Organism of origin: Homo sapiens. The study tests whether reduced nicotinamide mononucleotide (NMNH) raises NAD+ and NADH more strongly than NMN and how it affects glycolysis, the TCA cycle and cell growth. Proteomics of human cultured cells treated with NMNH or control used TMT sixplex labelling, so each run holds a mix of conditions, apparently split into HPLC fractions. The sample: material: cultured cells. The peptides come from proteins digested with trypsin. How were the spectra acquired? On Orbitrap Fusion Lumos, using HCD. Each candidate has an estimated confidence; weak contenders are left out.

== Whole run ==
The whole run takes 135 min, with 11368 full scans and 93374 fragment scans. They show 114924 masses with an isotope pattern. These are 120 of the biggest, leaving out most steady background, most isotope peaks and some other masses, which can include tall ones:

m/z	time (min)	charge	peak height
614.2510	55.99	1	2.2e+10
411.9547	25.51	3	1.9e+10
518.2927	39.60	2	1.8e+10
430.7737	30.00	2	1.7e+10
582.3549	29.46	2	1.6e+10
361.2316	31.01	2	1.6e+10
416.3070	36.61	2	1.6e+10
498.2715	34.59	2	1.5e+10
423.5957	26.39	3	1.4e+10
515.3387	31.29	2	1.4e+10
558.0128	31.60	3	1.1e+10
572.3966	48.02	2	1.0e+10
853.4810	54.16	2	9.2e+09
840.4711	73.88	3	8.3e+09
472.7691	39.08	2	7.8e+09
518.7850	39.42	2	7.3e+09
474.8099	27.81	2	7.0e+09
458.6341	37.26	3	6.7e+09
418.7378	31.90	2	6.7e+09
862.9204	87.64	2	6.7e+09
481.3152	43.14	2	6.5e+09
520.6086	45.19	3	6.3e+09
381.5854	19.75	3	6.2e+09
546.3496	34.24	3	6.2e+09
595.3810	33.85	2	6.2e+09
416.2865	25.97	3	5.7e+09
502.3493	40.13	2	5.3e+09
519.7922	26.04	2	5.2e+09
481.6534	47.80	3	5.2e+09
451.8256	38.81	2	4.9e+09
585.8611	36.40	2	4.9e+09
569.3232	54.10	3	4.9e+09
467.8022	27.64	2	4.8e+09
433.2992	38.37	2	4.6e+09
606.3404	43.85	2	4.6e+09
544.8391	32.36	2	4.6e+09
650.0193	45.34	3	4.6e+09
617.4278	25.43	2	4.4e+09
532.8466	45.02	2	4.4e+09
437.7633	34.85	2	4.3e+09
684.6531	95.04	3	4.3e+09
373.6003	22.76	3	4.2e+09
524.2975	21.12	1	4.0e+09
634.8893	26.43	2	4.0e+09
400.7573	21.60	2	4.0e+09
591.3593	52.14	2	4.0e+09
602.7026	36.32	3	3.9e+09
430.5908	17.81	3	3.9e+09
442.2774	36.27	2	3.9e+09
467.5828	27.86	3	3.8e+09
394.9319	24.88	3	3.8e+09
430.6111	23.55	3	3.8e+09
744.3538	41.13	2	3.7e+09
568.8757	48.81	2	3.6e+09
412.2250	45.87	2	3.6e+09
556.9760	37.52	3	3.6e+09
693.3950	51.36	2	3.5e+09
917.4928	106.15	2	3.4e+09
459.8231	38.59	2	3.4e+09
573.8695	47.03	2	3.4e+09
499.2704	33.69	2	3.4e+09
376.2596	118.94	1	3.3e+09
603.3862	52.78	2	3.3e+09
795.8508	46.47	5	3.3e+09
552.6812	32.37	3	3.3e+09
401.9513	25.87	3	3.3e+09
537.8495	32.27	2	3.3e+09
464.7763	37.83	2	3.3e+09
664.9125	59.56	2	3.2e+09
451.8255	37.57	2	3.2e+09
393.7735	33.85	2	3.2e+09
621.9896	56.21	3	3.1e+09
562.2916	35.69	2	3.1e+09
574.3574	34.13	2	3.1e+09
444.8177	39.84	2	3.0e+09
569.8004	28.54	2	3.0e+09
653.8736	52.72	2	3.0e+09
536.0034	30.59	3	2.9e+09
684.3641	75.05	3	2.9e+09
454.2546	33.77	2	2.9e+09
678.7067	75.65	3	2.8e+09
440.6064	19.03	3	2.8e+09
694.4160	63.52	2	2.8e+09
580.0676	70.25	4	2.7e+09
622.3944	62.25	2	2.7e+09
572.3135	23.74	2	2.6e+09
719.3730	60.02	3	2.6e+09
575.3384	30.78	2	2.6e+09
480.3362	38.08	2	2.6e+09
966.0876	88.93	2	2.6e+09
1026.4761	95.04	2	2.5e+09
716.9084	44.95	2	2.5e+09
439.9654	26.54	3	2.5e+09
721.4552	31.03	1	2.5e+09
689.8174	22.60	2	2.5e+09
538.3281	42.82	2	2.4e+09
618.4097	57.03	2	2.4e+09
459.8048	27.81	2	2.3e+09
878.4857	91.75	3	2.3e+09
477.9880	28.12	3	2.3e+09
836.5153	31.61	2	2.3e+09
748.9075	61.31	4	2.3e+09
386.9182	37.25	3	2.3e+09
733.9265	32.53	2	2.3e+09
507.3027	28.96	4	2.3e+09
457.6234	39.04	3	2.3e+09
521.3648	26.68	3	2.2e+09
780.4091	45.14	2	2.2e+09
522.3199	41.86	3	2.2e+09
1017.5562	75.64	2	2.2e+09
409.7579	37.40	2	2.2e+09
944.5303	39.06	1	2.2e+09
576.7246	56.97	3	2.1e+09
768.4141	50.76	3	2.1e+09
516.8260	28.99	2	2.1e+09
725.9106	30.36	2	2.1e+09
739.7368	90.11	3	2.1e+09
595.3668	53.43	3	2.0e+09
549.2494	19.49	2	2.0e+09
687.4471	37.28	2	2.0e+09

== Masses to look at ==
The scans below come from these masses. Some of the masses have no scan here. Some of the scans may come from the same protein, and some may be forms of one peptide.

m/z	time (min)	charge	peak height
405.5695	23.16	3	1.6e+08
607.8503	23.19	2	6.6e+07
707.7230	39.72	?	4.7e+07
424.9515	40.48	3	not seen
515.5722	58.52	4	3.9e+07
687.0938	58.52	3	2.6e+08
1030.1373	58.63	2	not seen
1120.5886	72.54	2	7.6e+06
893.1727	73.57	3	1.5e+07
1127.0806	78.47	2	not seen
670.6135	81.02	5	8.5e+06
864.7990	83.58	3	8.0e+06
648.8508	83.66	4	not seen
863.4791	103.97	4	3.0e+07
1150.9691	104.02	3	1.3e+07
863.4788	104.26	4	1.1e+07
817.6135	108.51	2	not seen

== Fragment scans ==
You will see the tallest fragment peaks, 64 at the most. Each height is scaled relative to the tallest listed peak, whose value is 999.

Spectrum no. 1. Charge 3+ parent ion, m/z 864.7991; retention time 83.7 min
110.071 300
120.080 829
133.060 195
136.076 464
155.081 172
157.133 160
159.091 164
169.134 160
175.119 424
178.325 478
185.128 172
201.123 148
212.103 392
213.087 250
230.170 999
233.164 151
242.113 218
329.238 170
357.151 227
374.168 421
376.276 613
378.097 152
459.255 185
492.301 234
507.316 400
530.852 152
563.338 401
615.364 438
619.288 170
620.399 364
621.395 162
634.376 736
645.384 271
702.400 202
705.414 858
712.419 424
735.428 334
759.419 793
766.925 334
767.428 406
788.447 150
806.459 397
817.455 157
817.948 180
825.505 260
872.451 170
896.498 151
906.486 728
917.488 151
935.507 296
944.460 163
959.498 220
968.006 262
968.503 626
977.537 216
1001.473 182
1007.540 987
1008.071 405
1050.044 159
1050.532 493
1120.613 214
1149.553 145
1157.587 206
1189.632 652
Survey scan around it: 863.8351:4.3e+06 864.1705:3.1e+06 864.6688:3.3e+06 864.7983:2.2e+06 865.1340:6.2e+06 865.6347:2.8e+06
Likeliest peptide: IAFSC(+57.02)PQK(+229.16)ELPDLEDLMK(+229.16) [90%]
Assignments: 120.080 = immonium F, 157.133 = a2, 185.128 = b2, 230.170 = intact tag, 376.276 = y1, 507.316 = y2, 620.399 = y3, 735.428 = y4, 1189.632 = y8

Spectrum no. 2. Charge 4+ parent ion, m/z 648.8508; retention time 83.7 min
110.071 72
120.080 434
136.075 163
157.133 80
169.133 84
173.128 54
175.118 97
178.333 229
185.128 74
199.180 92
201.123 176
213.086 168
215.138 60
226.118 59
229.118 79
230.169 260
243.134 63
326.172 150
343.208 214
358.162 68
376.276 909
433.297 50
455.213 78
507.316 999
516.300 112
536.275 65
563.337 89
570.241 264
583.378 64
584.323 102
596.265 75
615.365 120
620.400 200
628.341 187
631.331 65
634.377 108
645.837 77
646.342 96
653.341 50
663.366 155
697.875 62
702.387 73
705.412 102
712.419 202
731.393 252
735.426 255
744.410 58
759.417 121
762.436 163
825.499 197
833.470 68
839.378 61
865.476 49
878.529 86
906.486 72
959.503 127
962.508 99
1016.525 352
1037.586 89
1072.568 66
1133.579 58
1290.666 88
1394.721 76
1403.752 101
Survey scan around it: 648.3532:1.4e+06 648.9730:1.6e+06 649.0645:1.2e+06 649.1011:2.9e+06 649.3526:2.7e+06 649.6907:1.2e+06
Same neutral mass as scan 1, in a different charge state and at about the same time. Shared peaks include scan 1's b2, y1, y2, y3 and y4.
Likeliest peptide: IAFSC(+57.02)PQK(+229.16)ELPDLEDLMK(+229.16) [90%]
Assignments: 120.080 = immonium F, 157.133 = a2, 185.128 = b2, 230.169 = intact tag, 326.172 = LPD internal, 358.162 = DLE internal, 376.276 = y1, 455.213 = ELPD internal, 507.316 = y2, 570.241 = PDLED internal, 583.378 = PQK(+229.16) internal, 615.365 = QK(+229.16)E internal, 620.400 = y3, 645.837 = b9²⁺, 646.342 = b9²⁺+i, 702.387 = b10²⁺, 712.419 = PQK(+229.16)E internal, 735.426 = y4, 825.499 = PQK(+229.16)EL internal, 1290.666 = b9, 1403.752 = b10

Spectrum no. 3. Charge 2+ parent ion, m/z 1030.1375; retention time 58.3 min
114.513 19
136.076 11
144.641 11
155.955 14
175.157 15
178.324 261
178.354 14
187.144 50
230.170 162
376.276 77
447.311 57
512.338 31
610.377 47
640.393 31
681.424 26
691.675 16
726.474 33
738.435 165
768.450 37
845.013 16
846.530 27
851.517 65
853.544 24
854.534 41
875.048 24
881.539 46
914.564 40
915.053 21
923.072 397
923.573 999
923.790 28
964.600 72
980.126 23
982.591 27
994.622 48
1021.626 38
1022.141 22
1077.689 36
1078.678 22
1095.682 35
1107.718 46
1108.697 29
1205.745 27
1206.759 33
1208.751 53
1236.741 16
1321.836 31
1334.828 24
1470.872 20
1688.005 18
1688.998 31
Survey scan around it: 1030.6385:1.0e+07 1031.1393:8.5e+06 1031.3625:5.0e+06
Likeliest peptide: TIPGK(+229.16)QQLLIGAYAK(+229.16) [99%]
Assignments: 136.076 = immonium Y, 187.144 = a2, 230.170 = intact tag, 376.276 = y1, 447.311 = y2, 512.338 = PGK(+229.16) internal, 610.377 = y3, 640.393 = PGK(+229.16)Q internal, 681.424 = y4, 726.474 = b5, 738.435 = y5, 851.517 = y6, 854.534 = b6, 881.539 = PGK(+229.16)QQL internal, 914.564 = y13-NH3²⁺, 923.072 = y13²⁺, 964.600 = y7, 982.591 = b7, 1021.626 = parent-NH3²⁺, 1077.689 = y8, 1095.682 = b8, 1205.745 = y9, 1206.759 = y9+i, 1208.751 = b9, 1321.836 = b10

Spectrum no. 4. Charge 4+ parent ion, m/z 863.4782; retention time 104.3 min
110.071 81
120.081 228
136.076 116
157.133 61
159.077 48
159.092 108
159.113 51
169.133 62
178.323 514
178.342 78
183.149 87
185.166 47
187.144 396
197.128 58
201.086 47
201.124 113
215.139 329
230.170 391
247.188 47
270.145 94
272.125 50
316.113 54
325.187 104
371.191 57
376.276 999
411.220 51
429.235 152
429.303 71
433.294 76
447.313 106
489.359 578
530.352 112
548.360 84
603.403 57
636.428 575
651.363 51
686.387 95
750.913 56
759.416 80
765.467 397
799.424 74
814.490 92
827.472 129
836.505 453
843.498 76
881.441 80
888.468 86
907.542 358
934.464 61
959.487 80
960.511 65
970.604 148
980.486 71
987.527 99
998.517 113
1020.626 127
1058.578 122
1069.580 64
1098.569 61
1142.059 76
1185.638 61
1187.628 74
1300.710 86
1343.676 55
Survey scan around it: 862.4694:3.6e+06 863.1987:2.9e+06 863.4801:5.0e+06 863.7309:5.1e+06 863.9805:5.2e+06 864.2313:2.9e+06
Likeliest peptide: TLVDIAK(+229.16)SQDAEVGDGTTSVTLLAAEFLK(+229.16) [90%]
Assignments: 120.081 = immonium F, 159.077 = GT internal, 187.144 = a2, 197.128 = b2-H2O, 201.086 = AE internal, 201.124 = VT internal, 215.139 = b2, 230.170 = intact tag, 272.125 = VGD internal, 316.113 = DAE internal, 376.276 = y1, 411.220 = b4-H2O, 429.235 = b4, 429.303 = AK(+229.16) internal, 489.359 = y2, 636.428 = y3, 686.387 = b11²⁺, 750.913 = b12²⁺, 765.467 = y4, 836.505 = y5, 907.542 = y6, 970.604 = b7, 1020.626 = y7

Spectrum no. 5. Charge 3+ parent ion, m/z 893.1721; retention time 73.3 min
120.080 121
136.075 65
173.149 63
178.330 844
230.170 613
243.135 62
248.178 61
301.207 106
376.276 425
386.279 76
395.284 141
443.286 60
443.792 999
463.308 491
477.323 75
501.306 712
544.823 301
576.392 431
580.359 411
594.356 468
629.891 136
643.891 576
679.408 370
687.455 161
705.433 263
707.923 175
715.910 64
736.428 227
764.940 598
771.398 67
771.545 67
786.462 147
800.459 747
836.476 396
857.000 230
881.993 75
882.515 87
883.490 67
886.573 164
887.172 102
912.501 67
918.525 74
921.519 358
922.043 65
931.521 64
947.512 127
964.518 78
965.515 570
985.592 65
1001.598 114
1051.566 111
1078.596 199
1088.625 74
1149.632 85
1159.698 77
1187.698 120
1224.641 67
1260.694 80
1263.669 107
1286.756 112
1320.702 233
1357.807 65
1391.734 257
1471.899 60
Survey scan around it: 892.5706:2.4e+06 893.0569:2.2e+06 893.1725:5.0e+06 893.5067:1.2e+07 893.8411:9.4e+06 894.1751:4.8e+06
Likeliest peptide: (+229.16)-AIK(+229.16)N(+0.98)DSVVAGGGAIEMELSK(+229.16) [99%]
Assignments: 230.170 = intact tag, 243.135 = IE internal, 301.207 = b1, 376.276 = y1, 386.279 = b3²⁺, 443.792 = b4²⁺, 463.308 = y2, 501.306 = b5²⁺, 544.823 = b6²⁺, 576.392 = y3, 594.356 = b7²⁺, 643.891 = b8²⁺, 679.408 = b9²⁺, 705.433 = y4, 707.923 = b10²⁺, 736.428 = b11²⁺, 764.940 = b12²⁺, 771.545 = b3, 800.459 = b13²⁺, 836.476 = y5, 857.000 = b14²⁺, 886.573 = b4, 887.172 = parent-H2O³⁺, 921.519 = b15²⁺, 947.512 = y6-H2O, 965.515 = y6, 1001.598 = b5, 1051.566 = b17²⁺, 1078.596 = y7, 1088.625 = b6, 1149.632 = y8, 1187.698 = b7, 1263.669 = y10, 1286.756 = b8, 1320.702 = y11, 1357.807 = b9, 1391.734 = y12

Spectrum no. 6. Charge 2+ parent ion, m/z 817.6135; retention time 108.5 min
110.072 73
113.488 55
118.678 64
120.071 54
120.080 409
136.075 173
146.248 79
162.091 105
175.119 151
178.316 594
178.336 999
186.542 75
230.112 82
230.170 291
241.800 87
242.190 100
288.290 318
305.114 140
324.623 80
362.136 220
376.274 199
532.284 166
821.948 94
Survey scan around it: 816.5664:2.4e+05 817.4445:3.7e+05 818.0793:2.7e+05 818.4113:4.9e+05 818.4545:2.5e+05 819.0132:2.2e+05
Likeliest peptide: unidentified

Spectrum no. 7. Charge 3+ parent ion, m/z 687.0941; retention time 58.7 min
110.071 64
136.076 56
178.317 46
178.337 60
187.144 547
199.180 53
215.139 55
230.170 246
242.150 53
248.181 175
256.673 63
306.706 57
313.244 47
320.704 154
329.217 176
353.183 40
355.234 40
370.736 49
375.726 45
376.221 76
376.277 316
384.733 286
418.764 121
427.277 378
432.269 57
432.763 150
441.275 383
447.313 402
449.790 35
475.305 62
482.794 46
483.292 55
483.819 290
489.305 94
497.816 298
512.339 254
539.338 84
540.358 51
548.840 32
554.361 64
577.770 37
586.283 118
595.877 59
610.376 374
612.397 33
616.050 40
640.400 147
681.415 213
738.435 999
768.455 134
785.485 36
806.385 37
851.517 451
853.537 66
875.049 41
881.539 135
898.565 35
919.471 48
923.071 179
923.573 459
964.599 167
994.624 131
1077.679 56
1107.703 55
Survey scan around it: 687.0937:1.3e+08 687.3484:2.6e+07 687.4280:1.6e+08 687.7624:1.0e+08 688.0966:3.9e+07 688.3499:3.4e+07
Same neutral mass as scan 3, at another charge and at about the same time. Shared peaks include that scan's y2, y3, y4, y5, y6, y7, y8 and y13²⁺.
Likeliest peptide: TIPGK(+229.16)QQLLIGAYAK(+229.16) [99%]
Assignments: 136.076 = immonium Y, 187.144 = a2, 215.139 = b2, 230.170 = intact tag, 242.150 = QL internal, 355.234 = QLL internal, 376.277 = y1, 418.764 = b6-H2O²⁺, 447.313 = y2, 482.794 = b7-H2O²⁺, 483.292 = QQLL internal, 512.339 = PGK(+229.16) internal, 595.877 = b9-H2O²⁺, 610.376 = y3, 640.400 = PGK(+229.16)Q internal, 681.415 = y4, 738.435 = y5, 768.455 = PGK(+229.16)QQ internal, 851.517 = y6, 881.539 = PGK(+229.16)QQL internal, 923.071 = y13²⁺, 964.599 = y7, 1077.679 = y8

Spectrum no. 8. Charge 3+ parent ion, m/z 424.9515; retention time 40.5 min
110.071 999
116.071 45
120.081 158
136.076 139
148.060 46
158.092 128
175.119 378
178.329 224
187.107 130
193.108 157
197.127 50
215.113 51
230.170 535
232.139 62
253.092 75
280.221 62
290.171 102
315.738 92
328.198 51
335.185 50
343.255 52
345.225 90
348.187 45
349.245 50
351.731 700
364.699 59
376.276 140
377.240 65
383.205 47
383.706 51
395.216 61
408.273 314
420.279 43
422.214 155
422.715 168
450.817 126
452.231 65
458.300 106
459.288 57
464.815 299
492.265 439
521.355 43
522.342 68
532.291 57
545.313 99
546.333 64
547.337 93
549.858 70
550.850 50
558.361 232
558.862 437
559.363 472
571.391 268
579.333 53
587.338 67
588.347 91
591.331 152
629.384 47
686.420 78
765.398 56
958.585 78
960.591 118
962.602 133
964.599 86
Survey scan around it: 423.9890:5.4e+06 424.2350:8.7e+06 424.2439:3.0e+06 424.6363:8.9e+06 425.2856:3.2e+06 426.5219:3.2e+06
Likeliest peptide: (+229.16)-K(+229.16)DILIGR [99%]
Assignments: 158.092 = y1-NH3, 175.119 = y1, 215.113 = y2-NH3, 230.170 = intact tag, 232.139 = y2, 328.198 = y3-NH3, 345.225 = y3, 351.731 = b2²⁺, 408.273 = b3²⁺, 464.815 = b4²⁺, 521.355 = b5²⁺, 571.391 = y5, 686.420 = y6

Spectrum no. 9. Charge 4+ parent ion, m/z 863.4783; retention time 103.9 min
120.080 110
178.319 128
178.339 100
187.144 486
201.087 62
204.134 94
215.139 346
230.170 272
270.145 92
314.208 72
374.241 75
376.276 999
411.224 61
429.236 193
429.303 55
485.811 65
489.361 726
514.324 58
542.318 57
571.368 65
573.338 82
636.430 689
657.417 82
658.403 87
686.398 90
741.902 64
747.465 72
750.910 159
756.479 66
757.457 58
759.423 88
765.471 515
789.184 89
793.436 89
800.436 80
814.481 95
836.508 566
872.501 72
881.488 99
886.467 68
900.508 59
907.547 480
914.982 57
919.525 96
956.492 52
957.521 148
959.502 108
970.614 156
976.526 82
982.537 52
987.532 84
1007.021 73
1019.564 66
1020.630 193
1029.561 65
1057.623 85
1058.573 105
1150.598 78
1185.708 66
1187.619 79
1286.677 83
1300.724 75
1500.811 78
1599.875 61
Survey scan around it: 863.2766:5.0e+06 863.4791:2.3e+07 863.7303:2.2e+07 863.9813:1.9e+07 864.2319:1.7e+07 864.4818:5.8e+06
The same precursor as scan 4 and at about the same time. The peaks in common include scan 4's b12²⁺, y1, y2, y3, y4, y5, y6 and y7.
Likeliest peptide: TLVDIAK(+229.16)SQDAEVGDGTTSVTLLAAEFLK(+229.16) [99%]
Assignments: 120.080 = immonium F, 187.144 = a2, 201.087 = AE internal, 215.139 = b2, 230.170 = intact tag, 314.208 = b3, 376.276 = y1, 411.224 = b4-H2O, 429.236 = b4, 429.303 = AK(+229.16) internal, 485.811 = b7²⁺, 489.361 = y2, 514.324 = a5, 542.318 = b5, 636.430 = y3, 657.417 = DIAK(+229.16) internal, 741.902 = b12-H2O²⁺, 747.465 = y4-H2O, 750.910 = b12²⁺, 765.471 = y4, 800.436 = b13²⁺, 836.508 = y5, 886.467 = b15²⁺, 907.547 = y6, 914.982 = b16²⁺, 956.492 = b17-H2O²⁺, 970.614 = b7, 1007.021 = b18-H2O²⁺, 1020.630 = y7, 1150.598 = b21-H2O²⁺, 1185.708 = b9, 1300.724 = b10, 1500.811 = b12, 1599.875 = b13

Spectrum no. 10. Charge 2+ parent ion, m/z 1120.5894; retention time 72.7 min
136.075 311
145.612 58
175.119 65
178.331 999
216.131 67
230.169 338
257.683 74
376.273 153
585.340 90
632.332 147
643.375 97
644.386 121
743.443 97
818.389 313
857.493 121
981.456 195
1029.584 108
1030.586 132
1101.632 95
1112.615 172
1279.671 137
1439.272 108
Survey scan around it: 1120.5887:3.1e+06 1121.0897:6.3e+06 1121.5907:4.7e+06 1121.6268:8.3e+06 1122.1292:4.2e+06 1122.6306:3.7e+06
Likeliest peptide: unidentified

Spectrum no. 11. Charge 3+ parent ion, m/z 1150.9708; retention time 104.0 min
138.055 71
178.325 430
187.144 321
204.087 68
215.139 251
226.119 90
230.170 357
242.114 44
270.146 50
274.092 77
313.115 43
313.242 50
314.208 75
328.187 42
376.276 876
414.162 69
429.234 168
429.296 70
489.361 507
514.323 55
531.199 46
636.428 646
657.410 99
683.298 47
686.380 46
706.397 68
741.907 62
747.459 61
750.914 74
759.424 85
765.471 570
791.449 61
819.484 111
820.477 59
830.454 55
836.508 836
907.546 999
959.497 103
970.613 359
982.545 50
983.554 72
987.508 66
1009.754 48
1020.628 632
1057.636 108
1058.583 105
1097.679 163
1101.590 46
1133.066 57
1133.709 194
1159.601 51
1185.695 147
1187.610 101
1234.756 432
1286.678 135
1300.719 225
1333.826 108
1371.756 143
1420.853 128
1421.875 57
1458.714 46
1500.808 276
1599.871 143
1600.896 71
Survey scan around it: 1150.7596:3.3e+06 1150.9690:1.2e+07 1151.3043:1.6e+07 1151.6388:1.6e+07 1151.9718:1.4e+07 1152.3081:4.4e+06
Same neutral mass as scan 9, in a different charge state and at about the same time. The peaks in common include scan 9's b13, y1, y2, y3, y4, y5, y6 and y7.
Likeliest peptide: TLVDIAK(+229.16)SQDAEVGDGTTSVTLLAAEFLK(+229.16) [99%]
Assignments: 187.144 = a2, 215.139 = b2, 230.170 = intact tag, 314.208 = b3, 328.187 = LVD internal, 376.276 = y1, 429.234 = b4, 489.361 = y2, 636.428 = y3, 657.410 = DIAK(+229.16) internal, 686.380 = b11²⁺, 741.907 = b12-H2O²⁺, 747.459 = y4-H2O, 750.914 = b12²⁺, 765.471 = y4, 791.449 = b13-H2O²⁺, 819.484 = y5-NH3, 836.508 = y5, 907.546 = y6, 970.613 = b7, 1020.628 = y7, 1057.636 = b8, 1133.709 = y8, 1159.601 = b21²⁺, 1185.695 = b9, 1234.756 = y9, 1300.719 = b10, 1333.826 = y10, 1371.756 = b11, 1420.853 = y11, 1500.808 = b12, 1599.871 = b13

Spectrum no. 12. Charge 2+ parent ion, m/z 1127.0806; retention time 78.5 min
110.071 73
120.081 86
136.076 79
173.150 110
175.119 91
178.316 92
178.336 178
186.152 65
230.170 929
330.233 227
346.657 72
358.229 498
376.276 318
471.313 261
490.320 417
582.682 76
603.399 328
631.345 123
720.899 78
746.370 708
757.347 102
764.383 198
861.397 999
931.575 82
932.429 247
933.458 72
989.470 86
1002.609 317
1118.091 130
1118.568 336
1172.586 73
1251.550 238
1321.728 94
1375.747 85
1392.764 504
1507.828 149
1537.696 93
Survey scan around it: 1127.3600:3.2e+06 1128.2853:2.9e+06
Likeliest peptide: (+229.16)-QLC(+57.02)DN(+0.98)AGFDATNILNK(+229.16) [99%]
Assignments: 120.081 = immonium F, 230.170 = intact tag, 330.233 = a1, 358.229 = b1, 376.276 = y1, 471.313 = b2, 490.320 = y2, 603.399 = y3, 631.345 = b3, 746.370 = b4, 861.397 = b5, 931.575 = y6, 932.429 = b6, 1002.609 = y7, 1118.091 = parent-H2O²⁺, 1118.568 = parent-NH3²⁺, 1251.550 = b9, 1321.728 = y10, 1375.747 = y11-NH3, 1392.764 = y11, 1537.696 = b12

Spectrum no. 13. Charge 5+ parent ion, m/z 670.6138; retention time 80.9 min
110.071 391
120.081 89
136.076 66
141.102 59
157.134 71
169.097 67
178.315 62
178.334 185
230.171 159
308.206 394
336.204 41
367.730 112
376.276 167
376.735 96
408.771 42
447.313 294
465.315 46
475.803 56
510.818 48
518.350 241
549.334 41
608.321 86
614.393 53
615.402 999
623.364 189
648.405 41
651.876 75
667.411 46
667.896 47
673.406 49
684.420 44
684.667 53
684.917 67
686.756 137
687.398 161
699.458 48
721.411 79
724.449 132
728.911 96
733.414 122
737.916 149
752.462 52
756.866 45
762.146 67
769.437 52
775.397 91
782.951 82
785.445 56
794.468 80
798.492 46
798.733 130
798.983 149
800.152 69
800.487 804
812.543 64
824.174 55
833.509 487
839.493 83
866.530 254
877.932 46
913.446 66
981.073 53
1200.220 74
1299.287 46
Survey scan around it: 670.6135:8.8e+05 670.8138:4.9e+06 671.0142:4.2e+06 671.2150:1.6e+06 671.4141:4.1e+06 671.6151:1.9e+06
Likeliest peptide: (+229.16)-GK(+229.16)ATISNDGATILK(+229.16)LLDVVHPAAK(+229.16) [99%]
Assignments: 110.071 = immonium H, 141.102 = PA-CO internal, 169.097 = PA internal, 230.171 = intact tag, 308.206 = y4²⁺, 336.204 = VVH internal, 376.276 = y1, 376.735 = y5²⁺, 408.771 = b4²⁺, 447.313 = y2, 465.315 = b5²⁺, 475.803 = y7²⁺, 518.350 = y3, 615.402 = y4, 623.364 = b8²⁺, 651.876 = b9²⁺, 686.756 = b14³⁺, 687.398 = b10²⁺, 699.458 = K(+229.16)LLD internal, 724.449 = b15³⁺, 728.911 = b11-H2O²⁺, 737.916 = b11²⁺, 752.462 = y5, 762.146 = b16³⁺, 785.445 = b12-H2O²⁺, 794.468 = b12²⁺, 800.487 = b17³⁺, 833.509 = b18³⁺, 866.530 = b19³⁺, 1200.220 = b17²⁺, 1299.287 = b19²⁺

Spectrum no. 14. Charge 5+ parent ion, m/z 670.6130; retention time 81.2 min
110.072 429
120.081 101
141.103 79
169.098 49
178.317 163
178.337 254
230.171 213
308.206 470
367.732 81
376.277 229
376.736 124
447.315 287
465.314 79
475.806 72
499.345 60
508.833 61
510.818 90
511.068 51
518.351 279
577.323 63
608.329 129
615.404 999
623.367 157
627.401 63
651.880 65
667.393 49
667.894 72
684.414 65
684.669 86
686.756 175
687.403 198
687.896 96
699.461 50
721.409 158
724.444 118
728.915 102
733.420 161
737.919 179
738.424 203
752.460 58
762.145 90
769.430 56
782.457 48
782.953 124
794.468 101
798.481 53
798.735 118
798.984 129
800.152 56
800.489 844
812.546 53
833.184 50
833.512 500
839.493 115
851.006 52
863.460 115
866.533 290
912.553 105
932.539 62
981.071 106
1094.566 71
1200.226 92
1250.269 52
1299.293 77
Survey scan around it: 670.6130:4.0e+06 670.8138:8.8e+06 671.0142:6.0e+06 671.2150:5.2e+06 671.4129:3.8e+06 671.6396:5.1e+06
The same precursor as scan 13 and at about the same time. Shared peaks include that scan's y1, y2, y3, y4, y4²⁺, y5, y5²⁺ and y7²⁺.
Likeliest peptide: (+229.16)-GK(+229.16)ATISNDGATILK(+229.16)LLDVVHPAAK(+229.16) [99%]
Assignments: 110.072 = immonium H, 141.103 = PA-CO internal, 169.098 = PA internal, 230.171 = intact tag, 308.206 = y4²⁺, 376.277 = y1, 376.736 = y5²⁺, 447.315 = y2, 465.314 = b5²⁺, 475.806 = y7²⁺, 508.833 = b6²⁺, 518.351 = y3, 615.404 = y4, 623.367 = b8²⁺, 651.880 = b9²⁺, 686.756 = b14³⁺, 687.403 = b10²⁺, 699.461 = K(+229.16)LLD internal, 724.444 = b15³⁺, 728.915 = b11-H2O²⁺, 737.919 = b11²⁺, 738.424 = b11²⁺+i, 752.460 = y5, 762.145 = b16³⁺, 794.468 = b12²⁺, 800.489 = b17³⁺, 833.512 = b18³⁺, 851.006 = b13²⁺, 866.533 = b19³⁺, 1200.226 = b17²⁺, 1299.293 = b19²⁺

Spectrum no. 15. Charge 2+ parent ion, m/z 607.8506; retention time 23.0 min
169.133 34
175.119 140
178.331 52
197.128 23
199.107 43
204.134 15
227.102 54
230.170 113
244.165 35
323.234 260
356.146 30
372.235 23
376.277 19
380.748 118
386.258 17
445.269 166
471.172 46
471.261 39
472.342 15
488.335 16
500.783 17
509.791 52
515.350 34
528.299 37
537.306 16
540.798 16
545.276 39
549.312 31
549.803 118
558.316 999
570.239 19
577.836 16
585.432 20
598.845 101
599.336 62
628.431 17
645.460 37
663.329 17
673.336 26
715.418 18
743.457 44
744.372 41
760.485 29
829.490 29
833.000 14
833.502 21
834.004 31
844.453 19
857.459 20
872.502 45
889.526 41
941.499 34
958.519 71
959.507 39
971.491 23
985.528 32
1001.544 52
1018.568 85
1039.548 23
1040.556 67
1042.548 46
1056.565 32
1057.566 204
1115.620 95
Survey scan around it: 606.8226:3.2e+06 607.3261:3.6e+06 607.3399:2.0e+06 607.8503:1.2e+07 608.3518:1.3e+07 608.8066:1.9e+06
Likeliest peptide: VPEEDLK(+229.16)R [99%]
Assignments: 169.133 = a2, 175.119 = y1, 197.128 = b2, 199.107 = PE-CO internal, 227.102 = PE internal, 230.170 = intact tag, 356.146 = PEE internal, 372.235 = y4-NH3²⁺, 380.748 = y4²⁺, 445.269 = y5²⁺, 471.172 = PEED internal, 500.783 = y6-H2O²⁺, 509.791 = y6²⁺, 515.350 = y2-NH3, 549.312 = y7-H2O²⁺, 549.803 = y7-NH3²⁺, 558.316 = y7²⁺, 570.239 = b5, 598.845 = parent-H2O²⁺, 599.336 = parent-NH3²⁺, 628.431 = y3-NH3, 645.460 = y3, 715.418 = EDLK(+229.16) internal, 743.457 = y4-NH3, 760.485 = y4, 872.502 = y5-NH3, 889.526 = y5, 1001.544 = y6-NH3, 1018.568 = y6, 1115.620 = y7

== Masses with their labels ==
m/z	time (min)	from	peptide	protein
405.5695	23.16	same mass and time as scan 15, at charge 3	VPEEDLK(+229.16)R	CCT7
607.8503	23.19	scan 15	VPEEDLK(+229.16)R	CCT7
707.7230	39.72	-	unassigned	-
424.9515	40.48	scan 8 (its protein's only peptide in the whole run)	(+229.16)-K(+229.16)DILIGR	ZC3H7A (rests on one peptide)
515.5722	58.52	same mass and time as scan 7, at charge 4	TIPGK(+229.16)QQLLIGAYAK(+229.16)	CCT7
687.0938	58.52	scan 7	TIPGK(+229.16)QQLLIGAYAK(+229.16)	CCT7
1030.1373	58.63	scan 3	TIPGK(+229.16)QQLLIGAYAK(+229.16)	CCT7
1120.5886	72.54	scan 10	unassigned	-
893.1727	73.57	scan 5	(+229.16)-AIK(+229.16)N(+0.98)DSVVAGGGAIEMELSK(+229.16)	CCT7
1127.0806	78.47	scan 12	(+229.16)-QLC(+57.02)DN(+0.98)AGFDATNILNK(+229.16)	CCT7
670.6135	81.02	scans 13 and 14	(+229.16)-GK(+229.16)ATISNDGATILK(+229.16)LLDVVHPAAK(+229.16)	CCT7
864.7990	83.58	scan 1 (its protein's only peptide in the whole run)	IAFSC(+57.02)PQK(+229.16)ELPDLEDLMK(+229.16)	GLOD4 (rests on one peptide)
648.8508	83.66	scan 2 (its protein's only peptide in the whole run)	IAFSC(+57.02)PQK(+229.16)ELPDLEDLMK(+229.16)	GLOD4 (rests on one peptide)
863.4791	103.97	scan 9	TLVDIAK(+229.16)SQDAEVGDGTTSVTLLAAEFLK(+229.16)	CCT7
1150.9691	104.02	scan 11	TLVDIAK(+229.16)SQDAEVGDGTTSVTLLAAEFLK(+229.16)	CCT7
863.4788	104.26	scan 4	TLVDIAK(+229.16)SQDAEVGDGTTSVTLLAAEFLK(+229.16)	CCT7
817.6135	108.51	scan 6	unassigned	-

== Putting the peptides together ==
- Scans 3, 4, 5, 7, 9, 11, 12, 13, 14 and 15: 6 peptides of T-complex protein 1 subunit eta (CCT7, Q99832). These scans cover residues 54-106, 314-321, 399-418, 426-440 and 448-463 of its 543 residues.